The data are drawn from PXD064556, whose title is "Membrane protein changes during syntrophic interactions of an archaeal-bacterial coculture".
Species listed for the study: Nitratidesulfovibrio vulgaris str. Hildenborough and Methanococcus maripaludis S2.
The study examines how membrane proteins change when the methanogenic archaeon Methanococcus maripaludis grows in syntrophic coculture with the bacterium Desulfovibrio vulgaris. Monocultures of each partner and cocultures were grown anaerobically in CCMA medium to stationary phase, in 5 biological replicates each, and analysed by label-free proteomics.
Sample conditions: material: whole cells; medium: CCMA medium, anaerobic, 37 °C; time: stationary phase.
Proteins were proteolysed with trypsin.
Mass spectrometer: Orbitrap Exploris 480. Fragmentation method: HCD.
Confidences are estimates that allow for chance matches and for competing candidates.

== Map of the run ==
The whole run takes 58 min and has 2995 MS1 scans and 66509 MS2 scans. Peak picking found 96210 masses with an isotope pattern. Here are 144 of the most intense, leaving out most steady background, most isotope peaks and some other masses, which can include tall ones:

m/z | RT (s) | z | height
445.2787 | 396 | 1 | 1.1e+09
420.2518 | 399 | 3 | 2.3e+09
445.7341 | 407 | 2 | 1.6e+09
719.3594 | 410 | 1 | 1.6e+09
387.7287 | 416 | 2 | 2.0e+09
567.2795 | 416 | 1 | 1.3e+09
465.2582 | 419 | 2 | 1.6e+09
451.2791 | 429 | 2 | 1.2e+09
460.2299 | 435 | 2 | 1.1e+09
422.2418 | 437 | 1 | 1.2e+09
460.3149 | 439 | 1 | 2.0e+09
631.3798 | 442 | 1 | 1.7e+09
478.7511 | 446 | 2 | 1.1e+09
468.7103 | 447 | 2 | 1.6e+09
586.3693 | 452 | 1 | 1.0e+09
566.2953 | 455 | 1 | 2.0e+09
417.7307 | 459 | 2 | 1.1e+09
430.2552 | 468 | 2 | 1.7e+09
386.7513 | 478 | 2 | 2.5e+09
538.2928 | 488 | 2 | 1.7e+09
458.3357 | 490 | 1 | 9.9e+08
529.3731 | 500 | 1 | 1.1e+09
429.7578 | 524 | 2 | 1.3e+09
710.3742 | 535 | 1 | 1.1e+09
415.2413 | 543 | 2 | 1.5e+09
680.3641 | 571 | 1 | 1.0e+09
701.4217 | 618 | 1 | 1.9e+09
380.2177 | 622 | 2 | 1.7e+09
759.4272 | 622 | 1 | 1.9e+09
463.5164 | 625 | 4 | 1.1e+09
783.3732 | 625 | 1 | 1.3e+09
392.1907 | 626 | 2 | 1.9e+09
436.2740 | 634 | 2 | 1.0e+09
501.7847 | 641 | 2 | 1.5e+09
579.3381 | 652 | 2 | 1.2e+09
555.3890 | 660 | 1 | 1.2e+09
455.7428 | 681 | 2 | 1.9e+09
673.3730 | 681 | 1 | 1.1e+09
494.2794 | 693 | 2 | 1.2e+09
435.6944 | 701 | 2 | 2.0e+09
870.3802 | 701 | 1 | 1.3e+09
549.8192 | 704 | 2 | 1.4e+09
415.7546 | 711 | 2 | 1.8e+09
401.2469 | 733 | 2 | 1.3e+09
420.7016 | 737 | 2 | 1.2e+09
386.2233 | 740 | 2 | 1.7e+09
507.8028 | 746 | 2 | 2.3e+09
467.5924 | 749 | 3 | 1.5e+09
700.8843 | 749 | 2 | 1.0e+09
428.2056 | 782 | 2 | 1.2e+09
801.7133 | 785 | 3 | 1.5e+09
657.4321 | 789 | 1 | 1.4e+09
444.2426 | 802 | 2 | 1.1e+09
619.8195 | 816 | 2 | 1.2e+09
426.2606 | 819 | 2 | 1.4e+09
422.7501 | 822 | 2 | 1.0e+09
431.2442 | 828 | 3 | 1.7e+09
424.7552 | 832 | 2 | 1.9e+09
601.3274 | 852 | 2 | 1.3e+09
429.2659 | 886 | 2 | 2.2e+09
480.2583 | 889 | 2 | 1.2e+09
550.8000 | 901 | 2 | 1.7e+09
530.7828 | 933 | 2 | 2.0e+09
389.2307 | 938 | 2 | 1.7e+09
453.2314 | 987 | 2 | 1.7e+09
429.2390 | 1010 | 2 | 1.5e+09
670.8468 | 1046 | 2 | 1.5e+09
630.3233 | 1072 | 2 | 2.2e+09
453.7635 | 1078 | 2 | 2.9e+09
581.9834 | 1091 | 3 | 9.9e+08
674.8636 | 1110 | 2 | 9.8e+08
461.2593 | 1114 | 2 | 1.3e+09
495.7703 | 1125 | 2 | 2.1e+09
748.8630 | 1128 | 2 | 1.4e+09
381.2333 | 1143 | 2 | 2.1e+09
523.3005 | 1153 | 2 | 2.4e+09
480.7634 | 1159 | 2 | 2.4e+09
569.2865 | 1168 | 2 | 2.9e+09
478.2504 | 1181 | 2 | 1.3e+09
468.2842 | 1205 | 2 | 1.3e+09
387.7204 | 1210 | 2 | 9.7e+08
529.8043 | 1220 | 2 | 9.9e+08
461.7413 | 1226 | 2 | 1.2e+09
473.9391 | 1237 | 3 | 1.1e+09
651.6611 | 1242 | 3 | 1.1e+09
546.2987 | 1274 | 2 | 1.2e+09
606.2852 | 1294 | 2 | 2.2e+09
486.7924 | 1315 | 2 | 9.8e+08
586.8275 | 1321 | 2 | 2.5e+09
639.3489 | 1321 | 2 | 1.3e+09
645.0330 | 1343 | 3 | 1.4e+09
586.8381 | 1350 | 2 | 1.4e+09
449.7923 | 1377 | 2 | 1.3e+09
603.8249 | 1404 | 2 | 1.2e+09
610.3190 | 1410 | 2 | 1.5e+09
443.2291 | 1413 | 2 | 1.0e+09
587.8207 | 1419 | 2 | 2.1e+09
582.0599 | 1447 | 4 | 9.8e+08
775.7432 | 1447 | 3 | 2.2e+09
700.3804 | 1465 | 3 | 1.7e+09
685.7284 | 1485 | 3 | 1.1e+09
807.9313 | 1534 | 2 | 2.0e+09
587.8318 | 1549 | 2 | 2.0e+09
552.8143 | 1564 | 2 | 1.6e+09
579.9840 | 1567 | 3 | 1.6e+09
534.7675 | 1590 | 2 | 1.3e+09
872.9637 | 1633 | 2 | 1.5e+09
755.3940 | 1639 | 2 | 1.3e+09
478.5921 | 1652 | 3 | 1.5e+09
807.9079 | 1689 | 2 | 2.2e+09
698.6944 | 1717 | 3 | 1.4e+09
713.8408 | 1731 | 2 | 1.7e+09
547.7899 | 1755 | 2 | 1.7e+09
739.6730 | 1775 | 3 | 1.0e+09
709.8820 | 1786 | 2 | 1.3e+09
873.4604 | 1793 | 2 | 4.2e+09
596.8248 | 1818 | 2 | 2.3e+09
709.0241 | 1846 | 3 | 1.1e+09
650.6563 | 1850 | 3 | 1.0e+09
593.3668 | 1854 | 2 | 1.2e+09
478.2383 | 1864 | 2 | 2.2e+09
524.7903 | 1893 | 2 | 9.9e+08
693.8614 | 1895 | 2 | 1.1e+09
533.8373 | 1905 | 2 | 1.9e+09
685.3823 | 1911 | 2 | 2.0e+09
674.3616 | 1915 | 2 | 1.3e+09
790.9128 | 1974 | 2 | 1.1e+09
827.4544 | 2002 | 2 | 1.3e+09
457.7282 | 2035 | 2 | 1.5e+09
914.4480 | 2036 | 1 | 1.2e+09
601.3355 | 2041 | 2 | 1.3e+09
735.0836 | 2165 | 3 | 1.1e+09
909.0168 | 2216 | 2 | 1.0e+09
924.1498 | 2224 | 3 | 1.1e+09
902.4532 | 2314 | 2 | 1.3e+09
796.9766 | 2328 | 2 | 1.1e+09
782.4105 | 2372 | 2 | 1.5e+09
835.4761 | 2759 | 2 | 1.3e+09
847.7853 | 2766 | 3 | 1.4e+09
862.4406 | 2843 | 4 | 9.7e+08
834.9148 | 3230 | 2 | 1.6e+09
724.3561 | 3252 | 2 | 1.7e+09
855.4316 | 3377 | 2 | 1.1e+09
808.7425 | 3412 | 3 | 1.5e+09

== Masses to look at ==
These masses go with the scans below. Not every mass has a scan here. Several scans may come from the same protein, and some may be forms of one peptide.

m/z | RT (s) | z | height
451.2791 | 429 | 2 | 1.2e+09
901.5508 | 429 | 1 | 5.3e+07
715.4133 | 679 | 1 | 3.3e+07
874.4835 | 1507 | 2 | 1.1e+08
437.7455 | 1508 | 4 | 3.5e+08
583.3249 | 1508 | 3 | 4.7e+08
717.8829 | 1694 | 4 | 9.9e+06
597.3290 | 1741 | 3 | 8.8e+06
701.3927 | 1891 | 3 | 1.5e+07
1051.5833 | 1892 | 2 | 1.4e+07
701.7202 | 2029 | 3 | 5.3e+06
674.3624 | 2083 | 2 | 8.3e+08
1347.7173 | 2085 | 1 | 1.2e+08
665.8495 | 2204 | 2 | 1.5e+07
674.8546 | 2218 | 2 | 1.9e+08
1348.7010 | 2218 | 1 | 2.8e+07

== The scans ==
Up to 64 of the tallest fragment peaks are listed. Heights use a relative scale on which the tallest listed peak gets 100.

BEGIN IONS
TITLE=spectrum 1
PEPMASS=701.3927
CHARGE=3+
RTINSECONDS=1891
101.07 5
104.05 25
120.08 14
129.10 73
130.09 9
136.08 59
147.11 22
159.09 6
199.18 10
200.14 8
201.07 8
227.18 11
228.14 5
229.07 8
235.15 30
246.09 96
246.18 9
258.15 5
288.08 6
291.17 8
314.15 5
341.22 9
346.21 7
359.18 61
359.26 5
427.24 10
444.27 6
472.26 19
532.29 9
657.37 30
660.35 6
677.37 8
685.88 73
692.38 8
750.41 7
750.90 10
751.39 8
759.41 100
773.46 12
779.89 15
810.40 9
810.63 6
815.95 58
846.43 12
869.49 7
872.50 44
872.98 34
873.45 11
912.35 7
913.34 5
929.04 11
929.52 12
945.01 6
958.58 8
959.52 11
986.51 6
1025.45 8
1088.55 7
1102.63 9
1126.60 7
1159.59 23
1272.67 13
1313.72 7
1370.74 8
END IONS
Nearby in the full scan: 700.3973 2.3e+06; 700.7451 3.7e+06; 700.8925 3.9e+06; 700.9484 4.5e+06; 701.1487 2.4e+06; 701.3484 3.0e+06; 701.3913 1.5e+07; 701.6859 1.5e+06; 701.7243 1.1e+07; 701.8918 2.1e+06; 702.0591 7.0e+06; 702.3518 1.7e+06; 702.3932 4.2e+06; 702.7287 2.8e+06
Peak annotations: 147.11 (y1 +K), 246.18 (y2 +V), 773.46 (y8), 958.58 (y10 +GK), 1102.63 (y12 +GS), 1313.72 (y14 +PN), 657.37 (y14(2+)), 1370.74 (y15 +G), 685.88 (y15(2+)), 759.41 (y16(2+) +F), 815.95 (y17(2+) +I), 872.50 (y18(2+) +L), 929.04 (y19(2+) +I), 246.09 (b2 +MN), 359.18 (b3 +I), 472.26 (b4 +L), 129.10 (y1-H2O), 130.09 (y1-NH3), 677.37 (y15-NH3(2+)), 750.41 (y16-H2O(2+)), 750.90 (y16-NH3(2+)), 229.07 (b2-NH3), 444.27 (a4), 199.18 (int(IL-CO)), 200.14 (int(NI-CO)), 227.18 (int(IL)), 228.14 (int(NI)), 341.22 (int(NIL)), 101.07 (Q immonium), 104.05 (M immonium), 120.08 (F immonium)
Interpretation: MNILIFGPNGSGKGTQGALVK - firm
Protein: Adenylate kinase (adk, Q72AR0, Nitratidesulfovibrio vulgaris)

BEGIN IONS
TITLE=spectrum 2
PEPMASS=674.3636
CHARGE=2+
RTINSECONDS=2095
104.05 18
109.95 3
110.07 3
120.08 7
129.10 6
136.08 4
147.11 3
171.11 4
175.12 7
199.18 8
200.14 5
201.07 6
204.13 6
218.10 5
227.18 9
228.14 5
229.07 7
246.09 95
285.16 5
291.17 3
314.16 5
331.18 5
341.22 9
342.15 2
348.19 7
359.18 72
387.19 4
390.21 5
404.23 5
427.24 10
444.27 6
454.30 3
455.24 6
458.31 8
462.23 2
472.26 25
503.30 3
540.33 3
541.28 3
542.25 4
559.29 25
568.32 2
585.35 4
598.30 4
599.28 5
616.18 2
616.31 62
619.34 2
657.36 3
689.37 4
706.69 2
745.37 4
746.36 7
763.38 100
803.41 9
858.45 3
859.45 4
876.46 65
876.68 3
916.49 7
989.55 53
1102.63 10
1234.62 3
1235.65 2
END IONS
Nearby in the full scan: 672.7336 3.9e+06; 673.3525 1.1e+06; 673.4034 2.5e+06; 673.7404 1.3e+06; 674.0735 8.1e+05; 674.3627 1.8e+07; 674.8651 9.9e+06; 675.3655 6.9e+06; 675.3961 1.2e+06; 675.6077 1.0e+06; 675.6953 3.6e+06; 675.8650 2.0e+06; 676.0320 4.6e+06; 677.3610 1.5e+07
Compared with scan 1, this peptide measures about 754.44 Da lighter. Recurring here: that scan's b2, b3, b4 and y1. Moved by the same mass: scan 1's y10 to 204.13 (y2 here), y12 to 348.19 (y4 here), y14 to 559.29 (y6 here), y15 to 616.31 (y7 here).
Peak annotations: 147.11 (y1 +K), 204.13 (y2 +G), 291.17 (y3 +S), 348.19 (y4 +G), 462.23 (y5 +N), 559.29 (y6 +P), 616.31 (y7 +G), 763.38 (y8 +F), 876.46 (y9 +I), 989.55 (y10 +L), 1102.63 (y11 +I), 246.09 (b2 +MN), 359.18 (b3 +I), 472.26 (b4 +L), 585.35 (b5 +I), 129.10 (y1-H2O), 541.28 (y6-H2O), 542.25 (y6-NH3), 598.30 (y7-H2O), 599.28 (y7-NH3), 745.37 (y8-H2O), 746.36 (y8-NH3), 858.45 (y9-H2O), 229.07 (b2-NH3), 342.15 (b3-NH3), 455.24 (b4-NH3), 568.32 (b5-NH3), 218.10 (a2), 331.18 (a3), 444.27 (a4), 199.18 (int(IL-CO)), 200.14 (int(NI-CO)), 227.18 (int(IL)), 228.14 (int(NI)), 341.22 (int(NIL)), 454.30 (int(NILI)), 104.05 (M immonium), 120.08 (F immonium)
Interpretation: MNILIFGPNGSGK - firm
Protein: Adenylate kinase (adk, Q72AR0, Nitratidesulfovibrio vulgaris)

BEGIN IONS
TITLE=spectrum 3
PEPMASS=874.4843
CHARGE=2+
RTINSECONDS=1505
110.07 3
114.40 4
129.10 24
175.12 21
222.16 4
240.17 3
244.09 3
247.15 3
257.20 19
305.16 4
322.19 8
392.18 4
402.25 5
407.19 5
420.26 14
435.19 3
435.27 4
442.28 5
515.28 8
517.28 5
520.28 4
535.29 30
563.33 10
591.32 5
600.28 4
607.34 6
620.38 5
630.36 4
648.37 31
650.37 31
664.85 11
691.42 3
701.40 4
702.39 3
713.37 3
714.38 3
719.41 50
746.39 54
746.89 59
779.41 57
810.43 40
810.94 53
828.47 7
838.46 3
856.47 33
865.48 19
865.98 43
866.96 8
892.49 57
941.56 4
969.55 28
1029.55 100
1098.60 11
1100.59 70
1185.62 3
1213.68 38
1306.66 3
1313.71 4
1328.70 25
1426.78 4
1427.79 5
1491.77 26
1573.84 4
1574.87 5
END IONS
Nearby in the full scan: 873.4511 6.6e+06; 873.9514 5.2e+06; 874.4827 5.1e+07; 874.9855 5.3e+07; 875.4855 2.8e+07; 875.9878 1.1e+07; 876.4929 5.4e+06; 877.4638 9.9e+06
Peak annotations: 175.12 (y1 +R), 322.19 (y2 +F), 435.27 (y3 +I), 563.33 (y5 +GA), 650.37 (y6 +S), 779.41 (y7 +E), 892.49 (y8 +I), 1029.55 (y9 +H), 515.28 (y9(2+)), 1100.59 (y10 +A), 1213.68 (y11 +L), 607.34 (y11(2+)), 1328.70 (y12 +D), 664.85 (y12(2+)), 1491.77 (y13 +Y), 746.39 (y13(2+)), 810.43 (y14(2+) +K), 257.20 (b2 +KK), 420.26 (b3 +Y), 535.29 (b4 +D), 648.37 (b5 +L), 719.41 (b6 +A), 856.47 (b7 +H), 969.55 (b8 +I), 1098.60 (b9 +E), 1426.78 (b13), 1573.84 (b14 +F), 305.16 (y2-NH3), 240.17 (b2-NH3), 402.25 (b3-H2O), 517.28 (b4-H2O), 630.36 (b5-H2O), 701.40 (b6-H2O), 838.46 (b7-H2O), 620.38 (a5), 691.42 (a6), 941.56 (a8), 865.48 (parent-H2O(2+)), 865.98 (parent-NH3(2+)), 392.18 (int(YDL)), 407.19 (int(KYD)), 520.28 (int(KYDL)), 110.07 (H immonium), 746.89 (y13(2+) isotope), 810.94 (y14(2+) isotope), 1427.79 (b13 isotope)
Interpretation: KKYDLAHIESGAIFR - firm
Protein: Adenylate kinase (adk, Q72AR0, Nitratidesulfovibrio vulgaris)

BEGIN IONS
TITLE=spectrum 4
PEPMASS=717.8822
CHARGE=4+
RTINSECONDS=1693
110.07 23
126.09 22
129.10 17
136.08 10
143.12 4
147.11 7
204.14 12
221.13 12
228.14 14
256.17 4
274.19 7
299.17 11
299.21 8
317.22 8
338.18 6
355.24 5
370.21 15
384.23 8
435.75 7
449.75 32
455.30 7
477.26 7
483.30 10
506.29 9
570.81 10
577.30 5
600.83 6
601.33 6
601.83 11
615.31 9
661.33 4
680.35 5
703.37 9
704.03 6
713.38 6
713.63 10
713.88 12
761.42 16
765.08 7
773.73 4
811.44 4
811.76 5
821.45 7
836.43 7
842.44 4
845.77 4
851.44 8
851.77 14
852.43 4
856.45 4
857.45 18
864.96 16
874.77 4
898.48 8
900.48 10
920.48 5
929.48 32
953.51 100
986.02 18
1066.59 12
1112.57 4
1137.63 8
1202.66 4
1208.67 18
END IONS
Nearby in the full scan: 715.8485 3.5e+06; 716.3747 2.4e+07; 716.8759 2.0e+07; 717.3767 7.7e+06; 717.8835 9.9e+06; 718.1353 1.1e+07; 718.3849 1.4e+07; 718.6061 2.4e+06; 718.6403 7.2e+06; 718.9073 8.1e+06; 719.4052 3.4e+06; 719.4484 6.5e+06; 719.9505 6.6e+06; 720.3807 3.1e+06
Peak annotations: 147.11 (y1 +K), 204.14 (y2 +G), 317.22 (y3 +L), 821.45 (y16(2+)), 864.96 (y17(2+) +S), 929.48 (y18(2+) +E), 986.02 (y19(2+) +I), 703.37 (y20(3+) +H), 857.45 (y24(3+)), 299.21 (b2 +K[Acetyl]K), 577.30 (b4 +YD), 761.42 (b6 +LA), 898.48 (b7 +H), 449.75 (b7(2+)), 506.29 (b8(2+) +I), 570.81 (b9(2+) +E), 851.44 (b23(3+)), 129.10 (y1-H2O), 856.45 (y17-NH3(2+)), 920.48 (y18-H2O(2+)), 143.12 (a1), 713.38 (parent-H2O(4+)), 713.63 (parent-NH3(4+)), 228.14 (int(IGG)), 110.07 (H immonium), 126.09 (K(ac)-NH3 immonium), 136.08 (Y immonium), 713.88 (parent-NH3(4+) isotope), 851.77 (b23(3+) isotope)
Interpretation: K[Acetyl]KYDLAHIESGAIFREHIGGGTELGK - tentative; alternatively KK[Acetyl]YDLAHIESGAIFREHIGGGTELGK - speculative
The peaks do not settle the modification site.
Protein: Adenylate kinase (adk, Q72AR0, Nitratidesulfovibrio vulgaris)

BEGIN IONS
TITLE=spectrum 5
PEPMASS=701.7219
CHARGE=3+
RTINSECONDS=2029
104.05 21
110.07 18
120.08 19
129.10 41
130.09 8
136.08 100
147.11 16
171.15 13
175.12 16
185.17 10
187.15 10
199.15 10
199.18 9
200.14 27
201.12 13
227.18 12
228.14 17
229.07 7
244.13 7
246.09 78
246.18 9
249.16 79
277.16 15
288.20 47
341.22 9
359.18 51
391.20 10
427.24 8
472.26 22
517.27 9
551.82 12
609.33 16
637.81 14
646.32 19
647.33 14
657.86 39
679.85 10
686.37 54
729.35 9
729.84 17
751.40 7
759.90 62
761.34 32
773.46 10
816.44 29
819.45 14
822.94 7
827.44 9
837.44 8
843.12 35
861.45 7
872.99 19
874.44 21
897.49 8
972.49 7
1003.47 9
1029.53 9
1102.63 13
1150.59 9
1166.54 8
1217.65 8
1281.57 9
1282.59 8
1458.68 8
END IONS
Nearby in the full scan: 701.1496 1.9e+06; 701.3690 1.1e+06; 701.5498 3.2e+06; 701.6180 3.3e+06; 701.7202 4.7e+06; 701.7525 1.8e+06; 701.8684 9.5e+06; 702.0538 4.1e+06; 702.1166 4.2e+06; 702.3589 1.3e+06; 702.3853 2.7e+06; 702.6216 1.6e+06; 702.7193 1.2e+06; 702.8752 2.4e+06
Compared with scan 1, this peptide measures about 0.99 Da heavier. Shared peaks include scan 1's b2, b3, b4, y1, y2, y8 and y12. Moved by the same mass, divided by the ion's charge: that scan's y14(2+) to 657.86, y15(2+) to 686.37, y16(2+) to 759.90, y17(2+) to 816.44, y18(2+) to 872.99.
Peak annotations: 147.11 (y1 +K), 246.18 (y2 +V), 773.46 (y8), 1102.63 (y12), 551.82 (y12(2+)), 1217.65 (y13 +N[Deamidated]), 609.33 (y13(2+)), 657.86 (y14(2+) +P), 686.37 (y15(2+) +G), 759.90 (y16(2+) +F), 816.44 (y17(2+) +I), 872.99 (y18(2+) +L), 246.09 (b2 +MN), 359.18 (b3 +I), 472.26 (b4 +L), 129.10 (y1-H2O), 130.09 (y1-NH3), 229.07 (b2-NH3), 341.22 (int(NIL)), 104.05 (M immonium), 120.08 (F immonium)
Interpretation: MNILIFGPN[Deamidated]GSGKGTQGALVK - firm
Protein: Adenylate kinase (adk, Q72AR0, Nitratidesulfovibrio vulgaris)

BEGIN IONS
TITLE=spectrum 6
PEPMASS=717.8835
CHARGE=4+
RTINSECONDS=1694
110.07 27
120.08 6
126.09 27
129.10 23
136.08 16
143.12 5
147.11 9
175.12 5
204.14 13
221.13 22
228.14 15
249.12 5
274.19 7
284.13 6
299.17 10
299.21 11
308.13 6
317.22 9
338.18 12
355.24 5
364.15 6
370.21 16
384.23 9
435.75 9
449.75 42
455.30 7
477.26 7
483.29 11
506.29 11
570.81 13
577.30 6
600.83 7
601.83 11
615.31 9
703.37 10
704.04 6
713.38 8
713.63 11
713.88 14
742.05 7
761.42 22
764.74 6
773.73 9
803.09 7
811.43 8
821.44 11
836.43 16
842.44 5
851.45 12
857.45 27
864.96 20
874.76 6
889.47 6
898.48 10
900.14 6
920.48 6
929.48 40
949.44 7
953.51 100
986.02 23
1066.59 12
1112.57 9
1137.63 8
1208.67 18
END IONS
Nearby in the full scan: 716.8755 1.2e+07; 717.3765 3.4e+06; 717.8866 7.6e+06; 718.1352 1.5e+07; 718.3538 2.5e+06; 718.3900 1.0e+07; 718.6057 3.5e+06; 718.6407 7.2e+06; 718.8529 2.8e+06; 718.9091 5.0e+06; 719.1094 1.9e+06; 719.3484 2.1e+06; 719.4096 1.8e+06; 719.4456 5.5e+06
Peak annotations: 147.11 (y1 +K), 204.14 (y2 +G), 317.22 (y3 +L), 821.44 (y16(2+)), 864.96 (y17(2+) +S), 929.48 (y18(2+) +E), 986.02 (y19(2+) +I), 703.37 (y20(3+) +H), 764.74 (y22(3+) +LA), 803.09 (y23(3+) +D), 857.45 (y24(3+) +Y), 900.14 (y25(3+) +K), 299.21 (b2 +K[Acetyl]K), 577.30 (b4 +YD), 761.42 (b6 +LA), 898.48 (b7 +H), 449.75 (b7(2+)), 506.29 (b8(2+) +I), 570.81 (b9(2+) +E), 851.45 (b23(3+)), 129.10 (y1-H2O), 920.48 (y18-H2O(2+)), 143.12 (a1), 713.38 (parent-H2O(4+)), 713.63 (parent-NH3(4+)), 228.14 (int(IGG)), 110.07 (H immonium), 120.08 (F immonium), 126.09 (K(ac)-NH3 immonium), 136.08 (Y immonium), 713.88 (parent-NH3(4+) isotope)
Interpretation: K[Acetyl]KYDLAHIESGAIFREHIGGGTELGK - tentative; alternatively KK[Acetyl]YDLAHIESGAIFREHIGGGTELGK - speculative
The peaks do not settle the modification site.
Protein: Adenylate kinase (adk, Q72AR0, Nitratidesulfovibrio vulgaris)

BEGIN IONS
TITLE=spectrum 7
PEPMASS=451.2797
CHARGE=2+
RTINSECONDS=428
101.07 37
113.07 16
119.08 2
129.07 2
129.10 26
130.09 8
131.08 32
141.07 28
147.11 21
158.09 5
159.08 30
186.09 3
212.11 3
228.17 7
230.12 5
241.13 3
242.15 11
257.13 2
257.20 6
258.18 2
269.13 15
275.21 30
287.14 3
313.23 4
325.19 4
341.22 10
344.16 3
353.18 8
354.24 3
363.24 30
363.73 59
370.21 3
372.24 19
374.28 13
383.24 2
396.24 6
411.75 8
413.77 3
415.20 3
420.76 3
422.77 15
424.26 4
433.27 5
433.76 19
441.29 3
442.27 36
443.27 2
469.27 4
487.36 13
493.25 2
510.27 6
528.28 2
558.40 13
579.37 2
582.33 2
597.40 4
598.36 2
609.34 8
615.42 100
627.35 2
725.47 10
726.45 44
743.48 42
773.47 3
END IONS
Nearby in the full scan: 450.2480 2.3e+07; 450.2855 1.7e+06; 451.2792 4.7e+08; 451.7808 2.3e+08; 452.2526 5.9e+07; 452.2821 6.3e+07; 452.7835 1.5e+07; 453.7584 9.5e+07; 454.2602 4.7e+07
Peak annotations: 147.11 (y1 +K), 275.21 (y2 +K), 374.28 (y3 +V), 487.36 (y4 +L), 558.40 (y5 +A), 615.42 (y6 +G), 743.48 (y7 +Q), 372.24 (y7(2+)), 422.77 (y8(2+) +T), 159.08 (b2 +GT), 287.14 (b3 +Q), 344.16 (b4 +G), 415.20 (b5 +A), 528.28 (b6 +L), 627.35 (b7 +V), 129.10 (y1-H2O), 130.09 (y1-NH3), 257.20 (y2-H2O), 258.18 (y2-NH3), 726.45 (y7-NH3), 363.73 (y7-NH3(2+)), 413.77 (y8-H2O(2+)), 141.07 (b2-H2O), 269.13 (b3-H2O), 510.27 (b6-H2O), 609.34 (b7-H2O), 131.08 (a2), 442.27 (parent-H2O(2+)), 129.07 (int(GA)), 158.09 (int(QG-CO)), 186.09 (int(QG)), 212.11 (int(TQ-H2O)), 228.17 (int(VK)), 230.12 (int(TQ)), 242.15 (int(GAL)), 257.13 (int(QGA)), 341.22 (int(GALV)), 370.21 (int(QGAL)), 101.07 (Q immonium)
Interpretation: GTQGALVKK - firm
Protein: Adenylate kinase (adk, Q72AR0, Nitratidesulfovibrio vulgaris)

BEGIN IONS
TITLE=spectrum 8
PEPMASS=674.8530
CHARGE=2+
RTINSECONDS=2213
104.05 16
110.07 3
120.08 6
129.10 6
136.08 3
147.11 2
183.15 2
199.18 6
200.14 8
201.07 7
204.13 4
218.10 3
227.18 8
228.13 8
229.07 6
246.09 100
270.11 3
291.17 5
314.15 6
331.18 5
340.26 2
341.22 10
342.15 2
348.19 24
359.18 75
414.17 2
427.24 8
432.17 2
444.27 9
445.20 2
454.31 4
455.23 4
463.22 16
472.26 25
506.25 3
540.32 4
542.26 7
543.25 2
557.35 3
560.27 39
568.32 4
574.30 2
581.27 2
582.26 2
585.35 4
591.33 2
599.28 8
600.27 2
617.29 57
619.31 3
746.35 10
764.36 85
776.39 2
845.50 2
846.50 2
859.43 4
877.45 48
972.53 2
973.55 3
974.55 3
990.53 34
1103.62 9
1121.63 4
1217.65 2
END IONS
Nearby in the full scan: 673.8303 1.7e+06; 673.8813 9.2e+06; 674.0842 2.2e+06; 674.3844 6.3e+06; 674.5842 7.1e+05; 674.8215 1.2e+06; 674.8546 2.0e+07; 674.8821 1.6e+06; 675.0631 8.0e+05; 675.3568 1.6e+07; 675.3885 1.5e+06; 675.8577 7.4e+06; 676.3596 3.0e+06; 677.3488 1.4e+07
Against scan 2, the neutral mass is about 0.98 Da heavier. Recurring here: that scan's b2, b3, b4, b5, y1, y2, y3 and y4. Moved by the same mass: that scan's y5 to 463.22, y6 to 560.27, y7 to 617.29, y8 to 764.36, y9 to 877.45.
Peak annotations: 147.11 (y1 +K), 204.13 (y2 +G), 291.17 (y3 +S), 348.19 (y4 +G), 463.22 (y5 +N[Deamidated]), 560.27 (y6 +P), 617.29 (y7 +G), 764.36 (y8 +F), 877.45 (y9 +I), 990.53 (y10 +L), 1103.62 (y11 +I), 1217.65 (y12 +N), 246.09 (b2 +MN), 359.18 (b3 +I), 472.26 (b4 +L), 585.35 (b5 +I), 129.10 (y1-H2O), 445.20 (y5-H2O), 542.26 (y6-H2O), 543.25 (y6-NH3), 599.28 (y7-H2O), 746.35 (y8-H2O), 859.43 (y9-H2O), 972.53 (y10-H2O), 229.07 (b2-NH3), 342.15 (b3-NH3), 455.23 (b4-NH3), 568.32 (b5-NH3), 218.10 (a2), 331.18 (a3), 444.27 (a4), 557.35 (a5), 199.18 (int(IL-CO)), 200.14 (int(NI-CO)), 227.18 (int(IL)), 228.13 (int(NI)), 270.11 (int(GPN[Deamidated])), 340.26 (int(ILI)), 341.22 (int(NIL)), 414.17 (int(PN[Deamidated]GSG)), 454.31 (int(NILI)), 104.05 (M immonium), 120.08 (F immonium)
Interpretation: MNILIFGPN[Deamidated]GSGK - firm
Protein: Adenylate kinase (adk, Q72AR0, Nitratidesulfovibrio vulgaris)

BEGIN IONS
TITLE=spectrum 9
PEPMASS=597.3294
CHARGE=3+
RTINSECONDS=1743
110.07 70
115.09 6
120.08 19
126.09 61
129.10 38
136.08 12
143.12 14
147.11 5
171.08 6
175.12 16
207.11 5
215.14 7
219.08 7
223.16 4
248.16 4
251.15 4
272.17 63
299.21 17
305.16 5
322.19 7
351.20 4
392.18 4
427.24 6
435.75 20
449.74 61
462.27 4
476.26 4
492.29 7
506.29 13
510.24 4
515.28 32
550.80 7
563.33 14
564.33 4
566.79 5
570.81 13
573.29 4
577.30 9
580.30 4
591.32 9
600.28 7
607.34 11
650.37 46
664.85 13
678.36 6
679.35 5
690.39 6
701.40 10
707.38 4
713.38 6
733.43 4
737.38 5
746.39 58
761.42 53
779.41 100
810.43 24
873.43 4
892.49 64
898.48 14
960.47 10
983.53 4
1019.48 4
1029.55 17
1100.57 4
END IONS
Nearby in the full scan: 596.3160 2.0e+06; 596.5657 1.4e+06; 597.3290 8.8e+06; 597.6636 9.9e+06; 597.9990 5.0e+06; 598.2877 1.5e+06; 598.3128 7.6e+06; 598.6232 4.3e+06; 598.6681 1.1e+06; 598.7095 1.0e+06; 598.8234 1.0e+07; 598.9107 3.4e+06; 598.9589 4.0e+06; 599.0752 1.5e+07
Compared with scan 3, this peptide measures about 42.01 Da heavier. Shared peaks include that scan's y7, y8, y9, y9(2+), y11(2+), y12(2+), y13(2+) and y14(2+). Shifted by that mass: that scan's b2 to 299.21, b3 to 462.27, b4 to 577.30, b5 to 690.39, b6 to 761.42.
Peak annotations: 175.12 (y1 +R), 322.19 (y2 +F), 563.33 (y5 +GAI), 650.37 (y6 +S), 779.41 (y7 +E), 892.49 (y8 +I), 1029.55 (y9 +H), 515.28 (y9(2+)), 550.80 (y10(2+) +A), 607.34 (y11(2+) +L), 664.85 (y12(2+) +D), 746.39 (y13(2+) +Y), 810.43 (y14(2+) +K), 299.21 (b2 +K[Acetyl]K), 462.27 (b3 +Y), 577.30 (b4 +D), 690.39 (b5 +L), 761.42 (b6 +A), 898.48 (b7 +H), 449.74 (b7(2+)), 506.29 (b8(2+) +I), 570.81 (b9(2+) +E), 678.36 (b12(2+) +SGA), 305.16 (y2-NH3), 737.38 (y13-H2O(2+)), 143.12 (a1), 733.43 (a6), 591.32 (parent-H2O(3+)), 223.16 (int(HI-CO)), 251.15 (int(HI)), 392.18 (int(YDL)), 110.07 (H immonium), 120.08 (F immonium), 126.09 (K(ac)-NH3 immonium), 136.08 (Y immonium)
Interpretation: K[Acetyl]KYDLAHIESGAIFR - fair; alternatively KK[Acetyl]YDLAHIESGAIFR - speculative
The peaks do not settle the modification site.
Protein: Adenylate kinase (adk, Q72AR0, Nitratidesulfovibrio vulgaris)

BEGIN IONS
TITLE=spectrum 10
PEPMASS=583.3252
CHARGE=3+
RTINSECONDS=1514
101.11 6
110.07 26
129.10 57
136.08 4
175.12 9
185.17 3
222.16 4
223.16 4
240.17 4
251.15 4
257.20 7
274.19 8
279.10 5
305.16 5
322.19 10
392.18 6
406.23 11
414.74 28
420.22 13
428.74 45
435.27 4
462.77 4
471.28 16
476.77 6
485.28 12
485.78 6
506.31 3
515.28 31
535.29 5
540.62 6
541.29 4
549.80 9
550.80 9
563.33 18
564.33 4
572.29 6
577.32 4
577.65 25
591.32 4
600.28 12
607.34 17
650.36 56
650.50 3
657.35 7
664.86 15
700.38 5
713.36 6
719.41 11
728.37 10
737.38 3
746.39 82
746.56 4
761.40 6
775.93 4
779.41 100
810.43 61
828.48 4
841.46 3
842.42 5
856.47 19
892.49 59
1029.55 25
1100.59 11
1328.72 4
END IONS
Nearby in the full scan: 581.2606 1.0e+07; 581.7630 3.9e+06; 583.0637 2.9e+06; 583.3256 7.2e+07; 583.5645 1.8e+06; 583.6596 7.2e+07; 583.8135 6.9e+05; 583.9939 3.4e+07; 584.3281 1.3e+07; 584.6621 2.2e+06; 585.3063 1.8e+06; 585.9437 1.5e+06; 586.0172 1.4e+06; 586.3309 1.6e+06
The same neutral mass as scan 3, at another charge and at about the same time. The peaks in common include that scan's y8, y9, y9(2+), y10, y11(2+), y12(2+), y13(2+) and y14(2+).
Peak annotations: 175.12 (y1 +R), 322.19 (y2 +F), 435.27 (y3 +I), 506.31 (y4 +A), 563.33 (y5 +G), 650.36 (y6 +S), 779.41 (y7 +E), 892.49 (y8 +I), 1029.55 (y9 +H), 515.28 (y9(2+)), 1100.59 (y10 +A), 550.80 (y10(2+)), 607.34 (y11(2+) +L), 664.86 (y12(2+) +D), 746.39 (y13(2+) +Y), 810.43 (y14(2+) +K), 540.62 (y14(3+)), 257.20 (b2 +KK), 129.10 (b2(2+)), 535.29 (b4 +YD), 719.41 (b6 +LA), 856.47 (b7 +H), 428.74 (b7(2+)), 485.28 (b8(2+) +I), 549.80 (b9(2+) +E), 657.35 (b12(2+) +SGA), 305.16 (y2-NH3), 761.40 (y7-H2O), 737.38 (y13-H2O(2+)), 240.17 (b2-NH3), 420.22 (b7-NH3(2+)), 476.77 (b8-NH3(2+)), 541.29 (b9-NH3(2+)), 101.11 (a1), 828.48 (a7), 577.32 (parent-H2O(3+)), 577.65 (parent-NH3(3+)), 223.16 (int(HI-CO)), 251.15 (int(HI)), 279.10 (int(YD)), 392.18 (int(YDL)), 110.07 (H immonium), 136.08 (Y immonium)
Interpretation: KKYDLAHIESGAIFR - firm
Protein: Adenylate kinase (adk, Q72AR0, Nitratidesulfovibrio vulgaris)

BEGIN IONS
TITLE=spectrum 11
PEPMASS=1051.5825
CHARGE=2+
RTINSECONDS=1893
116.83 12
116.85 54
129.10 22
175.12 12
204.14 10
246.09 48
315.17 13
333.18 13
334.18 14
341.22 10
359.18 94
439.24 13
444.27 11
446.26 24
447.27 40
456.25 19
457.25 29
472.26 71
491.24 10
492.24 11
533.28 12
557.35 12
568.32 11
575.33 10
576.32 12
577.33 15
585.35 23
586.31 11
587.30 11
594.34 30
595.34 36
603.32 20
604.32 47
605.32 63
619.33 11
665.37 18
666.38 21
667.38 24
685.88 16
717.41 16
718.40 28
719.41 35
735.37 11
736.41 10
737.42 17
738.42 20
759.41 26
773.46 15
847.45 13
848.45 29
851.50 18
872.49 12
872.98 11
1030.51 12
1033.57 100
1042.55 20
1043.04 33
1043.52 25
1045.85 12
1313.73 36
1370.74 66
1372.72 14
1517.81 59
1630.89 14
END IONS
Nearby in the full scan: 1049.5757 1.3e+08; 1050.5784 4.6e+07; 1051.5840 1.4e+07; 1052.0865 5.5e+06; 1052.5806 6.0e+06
Same neutral mass as scan 1, at another charge and at about the same time. The peaks in common include scan 1's b3, b4, y8, y14, y15, y15(2+), y16(2+) and y18(2+).
Peak annotations: 773.46 (y8), 1313.73 (y14), 1370.74 (y15 +G), 685.88 (y15(2+)), 1517.81 (y16 +F), 759.41 (y16(2+)), 1630.89 (y17 +I), 872.49 (y18(2+) +L), 246.09 (b2 +MN), 359.18 (b3 +I), 472.26 (b4 +L), 585.35 (b5 +I), 129.10 (y1-H2O), 568.32 (b5-NH3), 557.35 (a5)
Interpretation: MNILIFGPNGSGKGTQGALVK - good
Protein: Adenylate kinase (adk, Q72AR0, Nitratidesulfovibrio vulgaris)

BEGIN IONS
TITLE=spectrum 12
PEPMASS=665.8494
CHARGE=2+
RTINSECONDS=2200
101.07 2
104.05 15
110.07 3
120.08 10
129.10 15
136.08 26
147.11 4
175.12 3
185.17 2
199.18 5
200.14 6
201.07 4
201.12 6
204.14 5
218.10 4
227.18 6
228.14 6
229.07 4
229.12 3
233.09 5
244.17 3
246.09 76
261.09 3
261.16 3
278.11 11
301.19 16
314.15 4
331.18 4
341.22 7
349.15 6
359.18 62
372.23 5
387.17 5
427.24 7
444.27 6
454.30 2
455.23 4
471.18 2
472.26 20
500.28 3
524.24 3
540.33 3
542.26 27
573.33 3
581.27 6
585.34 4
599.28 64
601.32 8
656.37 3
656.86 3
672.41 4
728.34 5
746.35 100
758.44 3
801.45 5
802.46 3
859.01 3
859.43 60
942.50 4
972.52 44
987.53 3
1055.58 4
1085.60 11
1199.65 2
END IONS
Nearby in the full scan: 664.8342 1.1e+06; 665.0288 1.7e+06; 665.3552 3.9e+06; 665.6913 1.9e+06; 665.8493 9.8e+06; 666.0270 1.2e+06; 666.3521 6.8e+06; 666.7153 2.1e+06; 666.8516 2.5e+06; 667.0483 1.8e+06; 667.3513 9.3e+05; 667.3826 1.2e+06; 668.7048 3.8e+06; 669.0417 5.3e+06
Against scan 2, the neutral mass is about 17.03 Da lighter. The peaks in common include that scan's b2, b3, b4, b5, y1 and y2. Moved by the same mass: that scan's y6 to 542.26, y7 to 599.28, y8 to 746.35, y9 to 859.43, y10 to 972.52.
Peak annotations: 147.11 (y1 +K), 204.14 (y2 +G), 542.26 (y6), 599.28 (y7 +G), 746.35 (y8 +F), 859.43 (y9 +I), 972.52 (y10 +L), 1085.60 (y11 +I), 1199.65 (y12 +N), 246.09 (b2 +MN), 359.18 (b3 +I), 472.26 (b4 +L), 585.34 (b5 +I), 129.10 (y1-H2O), 524.24 (y6-H2O), 581.27 (y7-H2O), 728.34 (y8-H2O), 229.07 (b2-NH3), 455.23 (b4-NH3), 218.10 (a2), 331.18 (a3), 444.27 (a4), 199.18 (int(IL-CO)), 200.14 (int(NI-CO)), 227.18 (int(IL)), 228.14 (int(NI)), 261.16 (int(IF)), 341.22 (int(NIL)), 454.30 (int(NILI)), 104.05 (M immonium), 120.08 (F immonium)
Interpretation: MNILIFGPN[Ammonia-loss]GSGK - fair
Protein: Adenylate kinase (adk, Q72AR0, Nitratidesulfovibrio vulgaris), if the peptide is right

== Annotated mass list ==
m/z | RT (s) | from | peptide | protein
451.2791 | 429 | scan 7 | GTQGALVKK | adk
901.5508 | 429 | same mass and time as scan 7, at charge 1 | GTQGALVKK | adk
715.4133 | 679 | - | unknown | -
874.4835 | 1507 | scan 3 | KKYDLAHIESGAIFR | adk
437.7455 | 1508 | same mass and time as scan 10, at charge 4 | KKYDLAHIESGAIFR | adk
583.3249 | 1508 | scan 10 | KKYDLAHIESGAIFR | adk
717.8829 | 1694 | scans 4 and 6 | K[Acetyl]KYDLAHIESGAIFREHIGGGTELGK (site uncertain) | adk
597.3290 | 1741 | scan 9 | K[Acetyl]KYDLAHIESGAIFR (site uncertain) | adk
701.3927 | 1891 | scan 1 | MNILIFGPNGSGKGTQGALVK | adk
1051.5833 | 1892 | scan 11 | MNILIFGPNGSGKGTQGALVK | adk
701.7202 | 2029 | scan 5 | MNILIFGPN[Deamidated]GSGKGTQGALVK | adk
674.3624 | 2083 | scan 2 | MNILIFGPNGSGK | adk
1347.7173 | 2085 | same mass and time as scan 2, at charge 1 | MNILIFGPNGSGK | adk
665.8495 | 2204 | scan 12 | MNILIFGPN[Ammonia-loss]GSGK (uncertain) | adk, if the peptide is right
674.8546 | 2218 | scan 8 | MNILIFGPN[Deamidated]GSGK | adk
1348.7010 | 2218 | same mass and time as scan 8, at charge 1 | MNILIFGPN[Deamidated]GSGK | adk

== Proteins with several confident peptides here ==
- Scans 1, 2, 3, 4, 5, 6, 7, 8, 9, 10 and 11: 5 peptides of Adenylate kinase (adk, Q72AR0, Nitratidesulfovibrio vulgaris). These scans cover residues 1-47 of its 223 residues. Scan 12 may belong here too.